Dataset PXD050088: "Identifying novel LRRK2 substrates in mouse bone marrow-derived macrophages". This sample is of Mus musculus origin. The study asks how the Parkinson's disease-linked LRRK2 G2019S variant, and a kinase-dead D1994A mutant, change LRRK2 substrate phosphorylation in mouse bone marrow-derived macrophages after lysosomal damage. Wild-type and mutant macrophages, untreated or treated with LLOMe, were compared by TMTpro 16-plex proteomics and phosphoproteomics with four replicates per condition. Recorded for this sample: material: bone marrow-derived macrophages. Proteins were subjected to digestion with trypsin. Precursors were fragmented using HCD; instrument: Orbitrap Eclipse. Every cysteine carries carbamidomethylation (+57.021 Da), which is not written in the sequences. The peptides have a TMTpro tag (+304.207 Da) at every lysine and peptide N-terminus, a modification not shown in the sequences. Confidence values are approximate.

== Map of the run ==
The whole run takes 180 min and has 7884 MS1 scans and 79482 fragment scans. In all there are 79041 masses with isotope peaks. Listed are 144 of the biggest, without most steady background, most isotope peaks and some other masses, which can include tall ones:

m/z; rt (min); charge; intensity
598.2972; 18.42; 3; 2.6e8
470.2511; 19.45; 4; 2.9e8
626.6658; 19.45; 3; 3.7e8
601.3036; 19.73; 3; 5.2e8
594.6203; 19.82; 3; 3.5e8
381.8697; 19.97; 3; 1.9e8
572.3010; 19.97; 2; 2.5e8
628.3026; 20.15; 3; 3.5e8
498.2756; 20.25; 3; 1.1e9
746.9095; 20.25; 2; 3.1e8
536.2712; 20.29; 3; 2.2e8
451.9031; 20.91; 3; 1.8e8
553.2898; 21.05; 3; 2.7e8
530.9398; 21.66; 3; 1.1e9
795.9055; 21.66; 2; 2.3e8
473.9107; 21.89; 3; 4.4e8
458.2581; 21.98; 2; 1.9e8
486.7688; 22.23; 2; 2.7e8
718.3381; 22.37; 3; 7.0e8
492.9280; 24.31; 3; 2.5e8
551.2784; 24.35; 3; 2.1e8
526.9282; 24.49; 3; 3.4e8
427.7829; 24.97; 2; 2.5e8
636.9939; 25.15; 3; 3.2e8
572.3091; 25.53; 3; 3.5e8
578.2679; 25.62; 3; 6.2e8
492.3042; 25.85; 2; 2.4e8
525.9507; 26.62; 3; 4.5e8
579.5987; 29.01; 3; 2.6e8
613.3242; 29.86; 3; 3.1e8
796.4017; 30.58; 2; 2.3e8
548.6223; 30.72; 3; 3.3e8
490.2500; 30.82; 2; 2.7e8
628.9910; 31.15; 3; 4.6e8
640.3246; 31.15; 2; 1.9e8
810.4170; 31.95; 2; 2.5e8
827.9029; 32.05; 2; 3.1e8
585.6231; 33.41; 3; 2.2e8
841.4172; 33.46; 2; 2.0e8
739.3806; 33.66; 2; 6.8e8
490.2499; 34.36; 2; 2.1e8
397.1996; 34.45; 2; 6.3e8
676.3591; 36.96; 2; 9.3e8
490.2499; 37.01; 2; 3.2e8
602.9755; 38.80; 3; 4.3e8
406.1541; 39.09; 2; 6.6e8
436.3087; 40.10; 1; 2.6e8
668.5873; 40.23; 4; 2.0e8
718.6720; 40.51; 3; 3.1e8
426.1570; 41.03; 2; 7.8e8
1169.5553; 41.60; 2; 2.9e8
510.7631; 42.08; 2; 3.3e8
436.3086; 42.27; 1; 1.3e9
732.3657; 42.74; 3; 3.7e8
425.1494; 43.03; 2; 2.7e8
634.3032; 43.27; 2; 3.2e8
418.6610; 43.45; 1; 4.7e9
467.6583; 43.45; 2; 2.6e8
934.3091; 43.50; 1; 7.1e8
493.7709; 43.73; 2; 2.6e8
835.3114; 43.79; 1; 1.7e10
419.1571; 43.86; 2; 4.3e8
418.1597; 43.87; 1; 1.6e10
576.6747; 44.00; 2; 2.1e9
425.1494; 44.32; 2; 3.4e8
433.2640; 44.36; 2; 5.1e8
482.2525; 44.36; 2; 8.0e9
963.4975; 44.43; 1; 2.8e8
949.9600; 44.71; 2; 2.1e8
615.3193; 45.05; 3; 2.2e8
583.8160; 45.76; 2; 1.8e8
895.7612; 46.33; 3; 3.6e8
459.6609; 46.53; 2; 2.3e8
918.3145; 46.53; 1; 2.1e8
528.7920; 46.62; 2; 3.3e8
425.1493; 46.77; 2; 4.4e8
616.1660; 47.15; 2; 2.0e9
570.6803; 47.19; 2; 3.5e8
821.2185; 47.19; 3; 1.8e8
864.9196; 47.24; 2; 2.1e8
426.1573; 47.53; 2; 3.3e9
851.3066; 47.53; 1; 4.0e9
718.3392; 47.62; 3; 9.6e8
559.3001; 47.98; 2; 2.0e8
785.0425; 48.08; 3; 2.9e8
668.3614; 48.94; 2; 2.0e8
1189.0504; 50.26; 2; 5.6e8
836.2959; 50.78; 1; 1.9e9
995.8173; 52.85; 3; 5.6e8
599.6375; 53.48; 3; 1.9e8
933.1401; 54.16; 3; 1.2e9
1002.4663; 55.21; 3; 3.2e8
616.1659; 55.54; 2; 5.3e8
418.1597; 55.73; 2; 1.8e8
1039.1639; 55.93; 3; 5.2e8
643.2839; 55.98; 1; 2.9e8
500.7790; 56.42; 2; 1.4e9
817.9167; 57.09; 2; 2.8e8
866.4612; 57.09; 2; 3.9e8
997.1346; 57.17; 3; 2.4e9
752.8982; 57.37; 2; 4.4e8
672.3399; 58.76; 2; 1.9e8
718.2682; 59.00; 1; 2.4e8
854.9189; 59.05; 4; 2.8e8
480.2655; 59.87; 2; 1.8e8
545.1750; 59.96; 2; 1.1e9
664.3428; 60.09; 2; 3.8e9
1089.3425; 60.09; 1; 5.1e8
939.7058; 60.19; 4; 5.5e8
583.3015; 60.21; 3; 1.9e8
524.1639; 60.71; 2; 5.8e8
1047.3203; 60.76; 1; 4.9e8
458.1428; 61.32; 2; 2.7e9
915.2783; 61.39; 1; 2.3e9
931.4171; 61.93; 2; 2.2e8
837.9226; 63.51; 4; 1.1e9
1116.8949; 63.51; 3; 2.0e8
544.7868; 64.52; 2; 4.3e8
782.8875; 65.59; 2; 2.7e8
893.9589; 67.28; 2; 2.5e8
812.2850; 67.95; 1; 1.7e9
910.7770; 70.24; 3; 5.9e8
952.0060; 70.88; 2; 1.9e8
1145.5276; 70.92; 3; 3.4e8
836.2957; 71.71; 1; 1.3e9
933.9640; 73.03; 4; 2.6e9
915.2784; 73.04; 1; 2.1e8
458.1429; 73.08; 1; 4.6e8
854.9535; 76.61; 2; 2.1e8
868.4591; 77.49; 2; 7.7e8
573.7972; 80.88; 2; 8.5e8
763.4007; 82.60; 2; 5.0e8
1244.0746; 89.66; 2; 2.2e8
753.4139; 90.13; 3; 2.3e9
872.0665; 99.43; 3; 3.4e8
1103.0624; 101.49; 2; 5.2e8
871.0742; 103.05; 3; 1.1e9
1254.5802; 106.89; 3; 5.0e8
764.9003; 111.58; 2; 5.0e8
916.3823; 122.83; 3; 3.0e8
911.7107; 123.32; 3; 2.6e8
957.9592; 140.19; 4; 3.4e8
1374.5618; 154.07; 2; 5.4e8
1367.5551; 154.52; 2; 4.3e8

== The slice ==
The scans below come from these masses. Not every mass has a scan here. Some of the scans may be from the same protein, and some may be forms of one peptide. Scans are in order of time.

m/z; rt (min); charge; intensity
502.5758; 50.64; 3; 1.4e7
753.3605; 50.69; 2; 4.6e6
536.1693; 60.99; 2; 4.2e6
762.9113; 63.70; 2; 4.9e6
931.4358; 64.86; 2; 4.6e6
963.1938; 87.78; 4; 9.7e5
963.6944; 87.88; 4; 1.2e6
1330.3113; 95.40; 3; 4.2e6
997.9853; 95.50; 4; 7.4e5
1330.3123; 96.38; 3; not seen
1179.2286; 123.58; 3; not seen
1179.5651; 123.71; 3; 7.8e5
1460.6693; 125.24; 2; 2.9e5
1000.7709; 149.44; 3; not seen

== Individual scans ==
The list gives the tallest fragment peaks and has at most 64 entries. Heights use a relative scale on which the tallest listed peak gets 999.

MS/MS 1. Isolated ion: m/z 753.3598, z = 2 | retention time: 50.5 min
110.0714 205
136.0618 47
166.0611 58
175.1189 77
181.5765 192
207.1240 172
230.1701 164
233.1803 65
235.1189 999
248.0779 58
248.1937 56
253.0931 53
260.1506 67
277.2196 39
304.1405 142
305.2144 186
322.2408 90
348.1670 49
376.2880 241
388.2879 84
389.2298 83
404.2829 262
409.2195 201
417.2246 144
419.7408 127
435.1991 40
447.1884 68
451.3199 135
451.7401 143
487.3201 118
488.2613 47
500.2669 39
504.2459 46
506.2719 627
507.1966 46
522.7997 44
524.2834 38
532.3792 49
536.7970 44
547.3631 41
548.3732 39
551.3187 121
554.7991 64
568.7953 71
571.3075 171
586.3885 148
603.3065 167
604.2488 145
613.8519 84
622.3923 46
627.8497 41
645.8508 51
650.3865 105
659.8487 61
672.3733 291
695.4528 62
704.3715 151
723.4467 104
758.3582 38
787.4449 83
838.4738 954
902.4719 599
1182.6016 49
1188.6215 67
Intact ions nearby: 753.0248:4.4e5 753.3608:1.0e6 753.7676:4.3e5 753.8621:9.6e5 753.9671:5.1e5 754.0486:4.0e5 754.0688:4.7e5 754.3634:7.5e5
Assignments: 110.0714 = imm(H); 305.2144 = cleaved tag; 376.2880 = a1; 404.2829 = b1; 409.2195 = y4-H3PO4; 451.7401 = b5²⁺; 487.3201 = b2-CH4SO; 500.2669 = b6²⁺; 506.2719 = y5-H3PO4; 507.1966 = y4; 551.3187 = b2; 568.7953 = b7²⁺; 586.3885 = b3-CH4SO; 603.3065 = b8-H3PO4²⁺; 604.2488 = y5; 622.3923 = a3; 650.3865 = b3; 659.8487 = b9-H3PO4²⁺; 704.3715 = parent-H3PO4²⁺; 723.4467 = b4-CH4SO; 758.3582 = y7-H3PO4; 787.4449 = b4; 838.4738 = b5-CH4SO; 902.4719 = b5
Interpretation: VM(ox)VHDPHS(ph)LA, 0.99
From: H-2 class I histocompatibility antigen, K-Q alpha chain (H2-K1, P14428)

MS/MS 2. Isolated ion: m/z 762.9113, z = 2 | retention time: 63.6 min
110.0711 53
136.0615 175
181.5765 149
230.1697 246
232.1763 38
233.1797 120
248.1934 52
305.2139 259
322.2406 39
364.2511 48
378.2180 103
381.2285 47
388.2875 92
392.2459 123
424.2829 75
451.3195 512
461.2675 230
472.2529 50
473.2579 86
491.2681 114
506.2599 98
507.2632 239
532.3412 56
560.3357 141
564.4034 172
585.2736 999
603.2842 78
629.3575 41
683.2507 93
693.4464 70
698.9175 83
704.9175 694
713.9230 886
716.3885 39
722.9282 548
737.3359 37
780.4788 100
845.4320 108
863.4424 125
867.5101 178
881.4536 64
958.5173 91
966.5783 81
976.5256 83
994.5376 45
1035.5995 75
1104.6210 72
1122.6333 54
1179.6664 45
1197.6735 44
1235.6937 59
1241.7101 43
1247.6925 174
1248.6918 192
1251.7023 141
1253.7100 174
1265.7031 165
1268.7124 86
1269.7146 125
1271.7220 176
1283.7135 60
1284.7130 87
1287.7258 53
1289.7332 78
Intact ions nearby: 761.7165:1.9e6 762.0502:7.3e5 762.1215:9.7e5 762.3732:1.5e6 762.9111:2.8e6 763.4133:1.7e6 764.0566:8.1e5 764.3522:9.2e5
Assignments: 305.2139 = cleaved tag; 364.2511 = a1; 392.2459 = b1; 451.3195 = y1; 461.2675 = b2-H3PO4; 560.3357 = b3-H3PO4; 564.4034 = y2; 693.4464 = y3; 713.9230 = parent-H3PO4²⁺; 780.4788 = y4; 863.4424 = b6-H3PO4; 867.5101 = y5; 966.5783 = y6; 976.5256 = b7-H3PO4; 1035.5995 = y7-H3PO4
Interpretation: SS(ph)VSSEIK, 0.99
From: Histone-lysine N-methyltransferase 2C (Kmt2c, Q8BRH4)

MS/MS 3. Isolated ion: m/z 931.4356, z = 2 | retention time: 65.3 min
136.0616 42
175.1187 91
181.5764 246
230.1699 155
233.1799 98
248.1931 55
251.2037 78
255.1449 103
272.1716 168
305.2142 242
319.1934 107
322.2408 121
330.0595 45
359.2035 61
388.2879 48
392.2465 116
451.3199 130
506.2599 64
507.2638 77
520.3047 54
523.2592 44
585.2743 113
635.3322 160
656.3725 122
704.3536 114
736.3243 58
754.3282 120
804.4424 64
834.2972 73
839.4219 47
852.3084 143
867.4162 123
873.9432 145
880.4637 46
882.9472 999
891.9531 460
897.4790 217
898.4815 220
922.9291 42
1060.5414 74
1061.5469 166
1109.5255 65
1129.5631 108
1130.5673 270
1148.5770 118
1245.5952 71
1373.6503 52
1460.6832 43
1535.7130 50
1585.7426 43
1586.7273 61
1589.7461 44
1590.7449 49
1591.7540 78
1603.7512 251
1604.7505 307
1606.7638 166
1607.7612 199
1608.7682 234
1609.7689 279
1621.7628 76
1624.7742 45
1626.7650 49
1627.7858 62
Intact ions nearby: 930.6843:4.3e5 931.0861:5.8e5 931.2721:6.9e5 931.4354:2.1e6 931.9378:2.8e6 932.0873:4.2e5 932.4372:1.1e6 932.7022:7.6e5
Assignments: 175.1187 = y1; 255.1449 = y2-NH3; 272.1716 = y2; 305.2142 = cleaved tag; 359.2035 = y3; 392.2465 = b1; 520.3047 = b2; 635.3322 = b3; 656.3725 = y6; 704.3536 = b4-H3PO4; 867.4162 = b5-H3PO4; 897.4790 = y9; 898.4815 = y9 iso1; 922.9291 = parent-NH3²⁺; 1060.5414 = y10; 1129.5631 = y11-H3PO4
Interpretation: SQDS(ph)YPGSPSLSPR, 0.99
From: Ran-binding protein 10 (Ranbp10, Q6VN19)

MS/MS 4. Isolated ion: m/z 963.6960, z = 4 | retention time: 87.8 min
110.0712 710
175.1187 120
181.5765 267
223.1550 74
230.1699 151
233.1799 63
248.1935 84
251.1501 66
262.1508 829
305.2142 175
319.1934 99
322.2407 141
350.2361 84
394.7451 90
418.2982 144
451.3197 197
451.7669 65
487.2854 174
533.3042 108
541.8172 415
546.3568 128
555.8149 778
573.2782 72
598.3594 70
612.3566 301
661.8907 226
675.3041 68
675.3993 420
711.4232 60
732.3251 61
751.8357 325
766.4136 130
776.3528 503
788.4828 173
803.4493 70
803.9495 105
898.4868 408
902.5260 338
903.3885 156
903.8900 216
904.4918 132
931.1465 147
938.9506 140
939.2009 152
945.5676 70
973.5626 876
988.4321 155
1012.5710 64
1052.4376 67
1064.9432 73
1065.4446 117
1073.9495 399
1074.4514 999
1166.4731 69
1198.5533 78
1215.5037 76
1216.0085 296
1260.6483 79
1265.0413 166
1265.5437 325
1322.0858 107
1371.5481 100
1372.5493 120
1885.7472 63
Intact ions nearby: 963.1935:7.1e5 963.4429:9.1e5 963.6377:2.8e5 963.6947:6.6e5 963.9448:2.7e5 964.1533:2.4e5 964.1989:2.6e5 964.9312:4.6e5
Assignments: 110.0712 = imm(H); 175.1187 = y1; 223.1550 = int. HI-CO; 251.1501 = int. HI; 262.1508 = y2; 305.2142 = cleaved tag; 418.2982 = b1; 546.3568 = b2; 555.8149 = b7²⁺; 612.3566 = b8²⁺; 661.8907 = b9²⁺; 675.3041 = y6; 675.3993 = b3; 711.4232 = b10²⁺; 751.8357 = y13²⁺; 776.3528 = y7; 788.4828 = b4; 803.4493 = b12-H3PO4²⁺; 803.9495 = b12-H3PO4²⁺ iso1; 902.5260 = b5; 903.3885 = y16²⁺; 903.8900 = y16²⁺ iso1; 945.5676 = a6; 973.5626 = b6; 988.4321 = y9; 1064.9432 = y19-H2O²⁺; 1065.4446 = y19-NH3²⁺; 1073.9495 = y19²⁺; 1074.4514 = y19²⁺ iso1; 1215.5037 = y22-H3PO4²⁺; 1216.0085 = y22-H3PO4²⁺ iso1; 1265.0413 = y23-H3PO4²⁺; 1265.5437 = y23-H3PO4²⁺ iso1
Interpretation: LQELNAHIVVS(ph)DPEDSTDCPRTPDTPNSDSR as its M+2 isotope, 0.99
From: Serine/threonine-protein kinase N2 (Pkn2, Q8BWW9)

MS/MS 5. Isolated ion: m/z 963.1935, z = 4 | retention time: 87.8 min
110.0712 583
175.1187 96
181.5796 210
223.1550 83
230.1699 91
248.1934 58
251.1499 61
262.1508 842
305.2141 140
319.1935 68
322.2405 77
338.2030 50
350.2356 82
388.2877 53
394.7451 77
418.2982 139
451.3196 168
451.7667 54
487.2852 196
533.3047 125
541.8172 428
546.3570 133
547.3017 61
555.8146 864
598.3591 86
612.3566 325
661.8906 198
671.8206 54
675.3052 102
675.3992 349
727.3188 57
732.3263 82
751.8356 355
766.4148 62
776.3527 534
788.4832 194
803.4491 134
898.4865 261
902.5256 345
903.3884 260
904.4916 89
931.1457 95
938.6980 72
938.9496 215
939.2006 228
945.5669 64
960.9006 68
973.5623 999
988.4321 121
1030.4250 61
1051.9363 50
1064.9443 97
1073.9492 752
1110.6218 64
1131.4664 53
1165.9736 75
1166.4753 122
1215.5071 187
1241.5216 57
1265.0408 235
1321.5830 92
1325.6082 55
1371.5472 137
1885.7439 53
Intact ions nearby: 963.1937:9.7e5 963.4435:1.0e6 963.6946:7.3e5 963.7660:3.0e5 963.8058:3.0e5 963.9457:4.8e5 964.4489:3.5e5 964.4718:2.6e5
Assignments: 110.0712 = imm(H); 175.1187 = y1; 223.1550 = int. HI-CO; 251.1499 = int. HI; 262.1508 = y2; 305.2141 = cleaved tag; 418.2982 = b1; 546.3570 = b2; 547.3017 = b7-NH3²⁺; 555.8146 = b7²⁺; 612.3566 = b8²⁺; 661.8906 = b9²⁺; 671.8206 = y12²⁺; 675.3052 = y6; 675.3992 = b3; 751.8356 = y13²⁺; 776.3527 = y7; 788.4832 = b4; 803.4491 = b12-H3PO4²⁺; 902.5256 = b5; 903.3884 = y16²⁺; 938.6980 = parent-H3PO4⁴⁺; 938.9496 = parent-H3PO4⁴⁺ iso1; 939.2006 = parent-H3PO4⁴⁺ iso2; 945.5669 = a6; 960.9006 = y17²⁺; 973.5623 = b6; 988.4321 = y9; 1064.9443 = y19-H2O²⁺; 1073.9492 = y19²⁺; 1110.6218 = b7; 1131.4664 = y20²⁺; 1165.9736 = y21-H3PO4²⁺; 1166.4753 = y21-H3PO4²⁺ iso1; 1215.5071 = y22-H3PO4²⁺; 1265.0408 = y23-H3PO4²⁺; 1321.5830 = y24-H3PO4²⁺; 1325.6082 = y12-NH3
Interpretation: LQELNAHIVVS(ph)DPEDSTDCPRTPDTPNSDSR, 0.99
From: Serine/threonine-protein kinase N2 (Pkn2, Q8BWW9)

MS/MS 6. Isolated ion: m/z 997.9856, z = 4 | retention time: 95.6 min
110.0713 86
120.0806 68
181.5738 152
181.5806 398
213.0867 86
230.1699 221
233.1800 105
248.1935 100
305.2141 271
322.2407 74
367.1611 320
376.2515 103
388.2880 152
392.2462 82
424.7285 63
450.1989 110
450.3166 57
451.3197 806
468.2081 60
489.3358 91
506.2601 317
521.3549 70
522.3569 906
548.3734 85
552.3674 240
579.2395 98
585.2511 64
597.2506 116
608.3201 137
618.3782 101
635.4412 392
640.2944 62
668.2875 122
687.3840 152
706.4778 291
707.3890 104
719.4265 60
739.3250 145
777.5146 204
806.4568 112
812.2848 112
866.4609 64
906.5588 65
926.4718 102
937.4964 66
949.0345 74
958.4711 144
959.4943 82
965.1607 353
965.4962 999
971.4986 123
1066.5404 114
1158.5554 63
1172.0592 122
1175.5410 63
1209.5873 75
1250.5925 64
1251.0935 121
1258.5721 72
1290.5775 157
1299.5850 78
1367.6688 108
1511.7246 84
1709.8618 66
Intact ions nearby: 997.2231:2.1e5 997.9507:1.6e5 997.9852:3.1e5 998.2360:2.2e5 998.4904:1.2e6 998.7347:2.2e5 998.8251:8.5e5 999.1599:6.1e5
Assignments: 110.0713 = imm(H); 305.2141 = cleaved tag; 367.1611 = int. PGPD; 376.2515 = b1; 451.3197 = y1; 468.2081 = int. PGPDT; 489.3358 = b2; 522.3569 = y2; 585.2511 = int. PDTEAA; 597.2506 = int. PGPDTE; 618.3782 = b3; 635.4412 = y3; 687.3840 = y11²⁺; 706.4778 = y4; 719.4265 = b4; 777.5146 = y5; 866.4609 = b5; 906.5588 = y6; 937.4964 = b6; 958.4711 = b15-H3PO4²⁺; 1066.5404 = b7; 1158.5554 = b19-H3PO4²⁺; 1299.5850 = b21-H2O²⁺; 1511.7246 = b11; 1709.8618 = b13
Interpretation: ALETM(ox)AEQTTDVVHS(ph)PSTDTTPGPDTEAALAK, 0.90
From: Microtubule-associated protein 4 (Map4, P27546)

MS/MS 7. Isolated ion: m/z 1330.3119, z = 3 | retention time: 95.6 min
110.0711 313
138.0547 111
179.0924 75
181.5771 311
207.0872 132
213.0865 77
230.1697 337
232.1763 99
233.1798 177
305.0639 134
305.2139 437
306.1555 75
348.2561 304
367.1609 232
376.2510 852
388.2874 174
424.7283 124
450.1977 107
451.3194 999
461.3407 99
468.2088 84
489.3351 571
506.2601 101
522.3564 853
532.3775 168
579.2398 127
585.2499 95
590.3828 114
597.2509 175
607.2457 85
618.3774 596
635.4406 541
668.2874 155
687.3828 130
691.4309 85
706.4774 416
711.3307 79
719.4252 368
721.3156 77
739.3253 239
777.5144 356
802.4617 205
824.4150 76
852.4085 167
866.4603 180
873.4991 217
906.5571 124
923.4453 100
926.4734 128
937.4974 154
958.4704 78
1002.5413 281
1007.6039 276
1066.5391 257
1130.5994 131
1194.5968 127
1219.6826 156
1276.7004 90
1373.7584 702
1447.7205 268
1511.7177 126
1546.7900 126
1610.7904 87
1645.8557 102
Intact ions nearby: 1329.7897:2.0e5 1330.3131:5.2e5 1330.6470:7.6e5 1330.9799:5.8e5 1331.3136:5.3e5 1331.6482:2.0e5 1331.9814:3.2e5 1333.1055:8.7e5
Same neutral mass as scan 6, at another charge and at about the same time. Shared peaks include that scan's b11, y1, y2, y3, y4, y5, y6 and y11²⁺.
Assignments: 110.0711 = imm(H); 213.0865 = int. PD; 305.0639 = int. HS(ph); 305.2139 = cleaved tag; 348.2561 = a1; 367.1609 = int. PGPD; 376.2510 = b1; 451.3194 = y1; 461.3407 = a2; 468.2088 = int. PGPDT; 489.3351 = b2; 522.3564 = y2; 585.2499 = int. PDTEAA; 590.3828 = a3; 597.2509 = int. PGPDTE; 618.3774 = b3; 635.4406 = y3; 687.3828 = y11²⁺; 691.4309 = a4; 706.4774 = y4; 719.4252 = b4; 777.5144 = y5; 802.4617 = b5-CH4SO; 866.4603 = b5; 873.4991 = b6-CH4SO; 906.5571 = y6; 937.4974 = b6; 958.4704 = b15-H3PO4²⁺; 1002.5413 = b7-CH4SO; 1007.6039 = y7; 1066.5391 = b7; 1130.5994 = b8-CH4SO; 1194.5968 = b8; 1219.6826 = y9; 1276.7004 = y10; 1373.7584 = y11; 1447.7205 = b11-CH4SO; 1511.7177 = b11; 1546.7900 = b12-CH4SO; 1610.7904 = b12; 1645.8557 = b13-CH4SO
Interpretation: ALETM(ox)AEQTTDVVHS(ph)PSTDTTPGPDTEAALAK, 0.90
From: Microtubule-associated protein 4 (Map4, P27546)

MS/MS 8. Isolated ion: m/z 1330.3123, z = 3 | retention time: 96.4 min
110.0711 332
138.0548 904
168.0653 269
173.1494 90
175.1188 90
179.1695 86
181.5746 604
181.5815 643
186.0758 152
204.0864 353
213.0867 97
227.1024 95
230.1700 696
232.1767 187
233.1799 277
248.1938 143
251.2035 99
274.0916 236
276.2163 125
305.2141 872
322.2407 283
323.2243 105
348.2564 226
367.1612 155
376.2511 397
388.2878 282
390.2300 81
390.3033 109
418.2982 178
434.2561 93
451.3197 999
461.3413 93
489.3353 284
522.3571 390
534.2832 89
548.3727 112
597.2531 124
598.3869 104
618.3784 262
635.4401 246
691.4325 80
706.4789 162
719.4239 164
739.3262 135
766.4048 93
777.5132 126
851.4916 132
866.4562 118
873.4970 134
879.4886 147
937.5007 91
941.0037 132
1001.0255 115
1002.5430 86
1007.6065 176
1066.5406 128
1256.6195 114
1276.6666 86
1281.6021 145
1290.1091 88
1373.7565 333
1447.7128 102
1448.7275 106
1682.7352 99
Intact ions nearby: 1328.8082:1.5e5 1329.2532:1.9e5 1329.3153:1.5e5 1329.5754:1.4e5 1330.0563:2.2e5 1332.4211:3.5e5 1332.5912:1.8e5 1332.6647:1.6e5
Assignments: 110.0711 = imm(H); 305.2141 = cleaved tag; 348.2564 = a1; 367.1612 = int. PGPD; 376.2511 = b1; 451.3197 = y1; 461.3413 = a2; 489.3353 = b2; 522.3571 = y2; 597.2531 = int. PGPDTE; 618.3784 = b3; 635.4401 = y3; 691.4325 = a4; 706.4789 = y4; 719.4239 = b4; 777.5132 = y5; 866.4562 = b5; 873.4970 = b6-CH4SO; 937.5007 = b6; 1002.5430 = b7-CH4SO; 1007.6065 = y7; 1066.5406 = b7; 1373.7565 = y11
Interpretation: ALETM(ox)AEQTTDVVHS(ph)PSTDTTPGPDTEAALAK, 0.45; or ALETM(ox)AEQTTDVVHSPSTDTT(ph)PGPDTEAALAK, 0.10; or ALETM(ox)AEQT(ph)TDVVHSPSTDTTPGPDTEAALAK, 0.10; or ALETM(ox)AEQTTDVVHSPS(ph)TDTTPGPDTEAALAK, 0.05; or something unlisted, 0.30
The doubt is over which residue is modified.
From: Microtubule-associated protein 4 (Map4, P27546), if the peptide is right

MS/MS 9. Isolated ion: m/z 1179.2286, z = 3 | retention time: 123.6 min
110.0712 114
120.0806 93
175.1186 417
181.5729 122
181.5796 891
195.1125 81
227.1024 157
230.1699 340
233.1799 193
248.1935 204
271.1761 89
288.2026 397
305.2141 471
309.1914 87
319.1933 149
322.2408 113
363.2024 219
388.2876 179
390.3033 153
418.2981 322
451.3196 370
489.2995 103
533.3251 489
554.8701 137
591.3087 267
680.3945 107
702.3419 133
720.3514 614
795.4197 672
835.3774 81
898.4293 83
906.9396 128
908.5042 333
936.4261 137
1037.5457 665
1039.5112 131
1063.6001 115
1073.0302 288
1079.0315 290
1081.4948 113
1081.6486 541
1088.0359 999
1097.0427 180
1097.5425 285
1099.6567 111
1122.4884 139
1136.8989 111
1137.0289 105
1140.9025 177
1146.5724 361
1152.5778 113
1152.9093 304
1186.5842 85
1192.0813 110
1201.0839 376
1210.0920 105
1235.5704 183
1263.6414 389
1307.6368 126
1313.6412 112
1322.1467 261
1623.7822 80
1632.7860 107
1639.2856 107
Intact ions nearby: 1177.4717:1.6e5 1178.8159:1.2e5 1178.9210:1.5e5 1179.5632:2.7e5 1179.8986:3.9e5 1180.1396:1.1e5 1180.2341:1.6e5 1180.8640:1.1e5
Assignments: 120.0806 = imm(F); 175.1186 = y1; 195.1125 = int. PP; 227.1024 = int. EP; 271.1761 = y2-NH3; 288.2026 = y2; 305.2141 = cleaved tag; 363.2024 = int. PPPA; 390.3033 = a1; 418.2981 = b1; 533.3251 = b2; 591.3087 = y5; 680.3945 = b3; 702.3419 = y6-H2O; 720.3514 = y6; 795.4197 = b4; 835.3774 = y7; 906.9396 = y17-H3PO4²⁺; 908.5042 = b5; 936.4261 = y8; 1037.5457 = b6; 1039.5112 = y20-H3PO4²⁺; 1088.0359 = y21-H3PO4²⁺; 1122.4884 = y10; 1137.0289 = y21²⁺; 1146.5724 = parent-H3PO4³⁺; 1201.0839 = y23-H3PO4²⁺; 1235.5704 = y11; 1263.6414 = b8; 1322.1467 = y25-H3PO4²⁺
Interpretation: LDFDLEPEPPPAPPRASS(ph)LGETDESSELR, 0.75; or LDFDLEPEPPPAPPRAS(ph)SLGETDESSELR, 0.25
The doubt is over which residue is modified.
From: Serine/threonine-protein kinase N2 (Pkn2, Q8BWW9)

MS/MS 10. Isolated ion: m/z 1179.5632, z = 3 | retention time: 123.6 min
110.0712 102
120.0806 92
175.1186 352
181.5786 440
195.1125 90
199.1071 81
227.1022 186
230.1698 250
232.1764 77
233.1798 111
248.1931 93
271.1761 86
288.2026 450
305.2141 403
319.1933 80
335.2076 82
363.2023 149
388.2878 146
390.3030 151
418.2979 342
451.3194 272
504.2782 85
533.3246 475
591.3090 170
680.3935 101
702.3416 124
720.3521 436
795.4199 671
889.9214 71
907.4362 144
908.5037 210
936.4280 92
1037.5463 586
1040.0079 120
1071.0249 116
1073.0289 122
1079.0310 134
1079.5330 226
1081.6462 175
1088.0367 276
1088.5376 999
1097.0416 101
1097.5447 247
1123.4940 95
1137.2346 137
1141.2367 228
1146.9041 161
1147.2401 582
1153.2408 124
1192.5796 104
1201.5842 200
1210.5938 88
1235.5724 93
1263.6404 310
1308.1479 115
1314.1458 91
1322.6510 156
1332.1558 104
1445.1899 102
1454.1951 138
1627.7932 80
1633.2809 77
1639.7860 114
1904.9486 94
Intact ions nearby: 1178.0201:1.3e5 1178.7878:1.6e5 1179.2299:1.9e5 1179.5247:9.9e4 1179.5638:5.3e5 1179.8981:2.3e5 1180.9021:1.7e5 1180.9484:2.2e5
Assignments: 120.0806 = imm(F); 175.1186 = y1; 271.1761 = y2-NH3; 288.2026 = y2; 305.2141 = cleaved tag; 363.2023 = int. PPPA; 390.3030 = a1; 418.2979 = b1; 504.2782 = y4; 533.3246 = b2; 591.3090 = y5; 680.3935 = b3; 702.3416 = y6-H2O; 720.3521 = y6; 795.4199 = b4; 908.5037 = b5; 936.4280 = y8; 1037.5463 = b6; 1088.0367 = y21-H3PO4²⁺; 1088.5376 = y21-H3PO4²⁺ iso1; 1235.5724 = y11; 1263.6404 = b8
Interpretation: LDFDLEPEPPPAPPRASS(ph)LGETDESSELR as its M+1 isotope, 0.70; or LDFDLEPEPPPAPPRAS(ph)SLGETDESSELR as its M+1 isotope, 0.25
The doubt is over which residue is modified.
From: Serine/threonine-protein kinase N2 (Pkn2, Q8BWW9)

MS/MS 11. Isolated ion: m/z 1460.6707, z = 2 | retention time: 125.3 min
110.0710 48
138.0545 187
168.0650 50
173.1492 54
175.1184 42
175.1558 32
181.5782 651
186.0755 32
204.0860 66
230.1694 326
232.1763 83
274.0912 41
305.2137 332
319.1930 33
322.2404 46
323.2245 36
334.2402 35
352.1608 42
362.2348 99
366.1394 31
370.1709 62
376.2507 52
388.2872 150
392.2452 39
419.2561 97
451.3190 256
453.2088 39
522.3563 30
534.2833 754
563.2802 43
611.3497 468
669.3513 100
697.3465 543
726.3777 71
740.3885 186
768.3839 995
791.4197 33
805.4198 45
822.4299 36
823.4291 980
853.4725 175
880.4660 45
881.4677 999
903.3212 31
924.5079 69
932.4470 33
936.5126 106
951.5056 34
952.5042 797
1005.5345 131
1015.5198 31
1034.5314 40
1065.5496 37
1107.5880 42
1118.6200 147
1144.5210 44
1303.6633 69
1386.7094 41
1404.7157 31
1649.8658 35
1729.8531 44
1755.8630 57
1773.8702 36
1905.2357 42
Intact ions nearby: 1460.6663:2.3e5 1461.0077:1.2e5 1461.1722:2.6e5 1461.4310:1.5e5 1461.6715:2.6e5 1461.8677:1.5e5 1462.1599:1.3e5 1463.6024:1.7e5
Assignments: 305.2137 = cleaved tag; 334.2402 = a1; 362.2348 = b1; 419.2561 = b2; 451.3190 = y1; 534.2833 = b3; 611.3497 = y2; 669.3513 = a4; 697.3465 = b4; 726.3777 = y3; 740.3885 = a5; 768.3839 = b5; 805.4198 = y4-H2O; 823.4291 = y4; 853.4725 = a6; 881.4677 = b6; 924.5079 = a7; 936.5126 = y5; 952.5042 = b7; 1005.5345 = y6-H3PO4; 1118.6200 = y7-H3PO4; 1303.6633 = b11-H3PO4; 1404.7157 = b12-H3PO4
Interpretation: GGDYALAPGS(ph)QTSDLS(ph)LPDCK, 0.65; or GGDYALAPGSQTS(ph)DLS(ph)LPDCK, 0.20; or GGDYALAPGSQT(ph)SDLS(ph)LPDCK, 0.15
The doubt is over which residue is modified.
From: H-2 class I histocompatibility antigen, K-Q alpha chain (H2-K1, P14428)

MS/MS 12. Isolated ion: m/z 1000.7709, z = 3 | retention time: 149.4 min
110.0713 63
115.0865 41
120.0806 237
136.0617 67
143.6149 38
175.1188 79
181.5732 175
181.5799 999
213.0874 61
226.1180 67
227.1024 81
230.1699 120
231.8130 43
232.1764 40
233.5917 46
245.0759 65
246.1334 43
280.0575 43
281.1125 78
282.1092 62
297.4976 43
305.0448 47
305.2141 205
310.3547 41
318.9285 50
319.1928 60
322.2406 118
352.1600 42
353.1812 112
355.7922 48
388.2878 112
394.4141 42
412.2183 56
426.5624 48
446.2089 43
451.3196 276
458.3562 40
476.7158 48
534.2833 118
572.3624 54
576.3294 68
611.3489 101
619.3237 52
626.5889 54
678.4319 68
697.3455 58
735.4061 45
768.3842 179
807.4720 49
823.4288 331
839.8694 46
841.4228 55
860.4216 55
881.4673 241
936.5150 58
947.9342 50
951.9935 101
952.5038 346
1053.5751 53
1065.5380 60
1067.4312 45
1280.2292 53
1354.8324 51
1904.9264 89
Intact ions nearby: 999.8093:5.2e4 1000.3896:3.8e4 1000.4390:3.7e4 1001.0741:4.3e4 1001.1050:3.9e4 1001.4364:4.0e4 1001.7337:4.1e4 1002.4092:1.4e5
Assignments: 226.1180 = int. APG; 305.2141 = cleaved tag; 412.2183 = y4²⁺; 451.3196 = y1; 534.2833 = b3; 611.3489 = y2; 697.3455 = b4; 768.3842 = b5; 823.4288 = y4; 881.4673 = b6; 936.5150 = y5; 952.5038 = b7
Interpretation: GGDYALAPGS(ph)QTS(ph)DLS(ph)LPDCK, 0.35; or GGDYALAPGS(ph)QT(ph)S(ph)DLSLPDCK, 0.20; or GGDYALAPGS(ph)QT(ph)SDLS(ph)LPDCK, 0.20; or GGDYALAPGSQT(ph)S(ph)DLS(ph)LPDCK, 0.10
The doubt is over which residue is modified.
From: H-2 class I histocompatibility antigen, K-Q alpha chain (H2-K1, P14428)

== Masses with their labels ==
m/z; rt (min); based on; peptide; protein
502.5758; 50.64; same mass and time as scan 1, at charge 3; VM(ox)VHDPHS(ph)LA; H2-K1
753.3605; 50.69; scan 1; VM(ox)VHDPHS(ph)LA; H2-K1
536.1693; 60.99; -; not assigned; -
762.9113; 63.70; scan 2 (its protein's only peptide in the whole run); SS(ph)VSSEIK; Kmt2c (rests on one peptide)
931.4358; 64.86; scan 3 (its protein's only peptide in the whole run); SQDS(ph)YPGSPSLSPR; Ranbp10 (rests on one peptide)
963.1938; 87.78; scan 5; LQELNAHIVVS(ph)DPEDSTDCPRTPDTPNSDSR; Pkn2
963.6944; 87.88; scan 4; LQELNAHIVVS(ph)DPEDSTDCPRTPDTPNSDSR as its M+2 isotope; Pkn2
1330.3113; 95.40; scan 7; ALETM(ox)AEQTTDVVHS(ph)PSTDTTPGPDTEAALAK; Map4
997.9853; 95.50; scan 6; ALETM(ox)AEQTTDVVHS(ph)PSTDTTPGPDTEAALAK; Map4
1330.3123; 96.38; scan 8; ALETM(ox)AEQTTDVVHS(ph)PSTDTTPGPDTEAALAK (only a guess); Map4, if the peptide is right
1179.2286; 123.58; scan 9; LDFDLEPEPPPAPPRASS(ph)LGETDESSELR (site uncertain); Pkn2
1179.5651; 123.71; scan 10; LDFDLEPEPPPAPPRASS(ph)LGETDESSELR as its M+1 isotope (site uncertain); Pkn2
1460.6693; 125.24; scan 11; GGDYALAPGS(ph)QTSDLS(ph)LPDCK (site uncertain); H2-K1
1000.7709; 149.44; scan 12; GGDYALAPGS(ph)QTS(ph)DLS(ph)LPDCK (site uncertain); H2-K1

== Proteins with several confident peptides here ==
- Scans 1, 11 and 12: 2 peptides of H-2 class I histocompatibility antigen, K-Q alpha chain (H2-K1, P14428). These scans cover residues 298-328 of its 328 residues.
- Scans 4, 5, 9 and 10: 2 peptides of Serine/threonine-protein kinase N2 (Pkn2, Q8BWW9). These scans cover residues 100-130 and 565-593 of its 983 residues.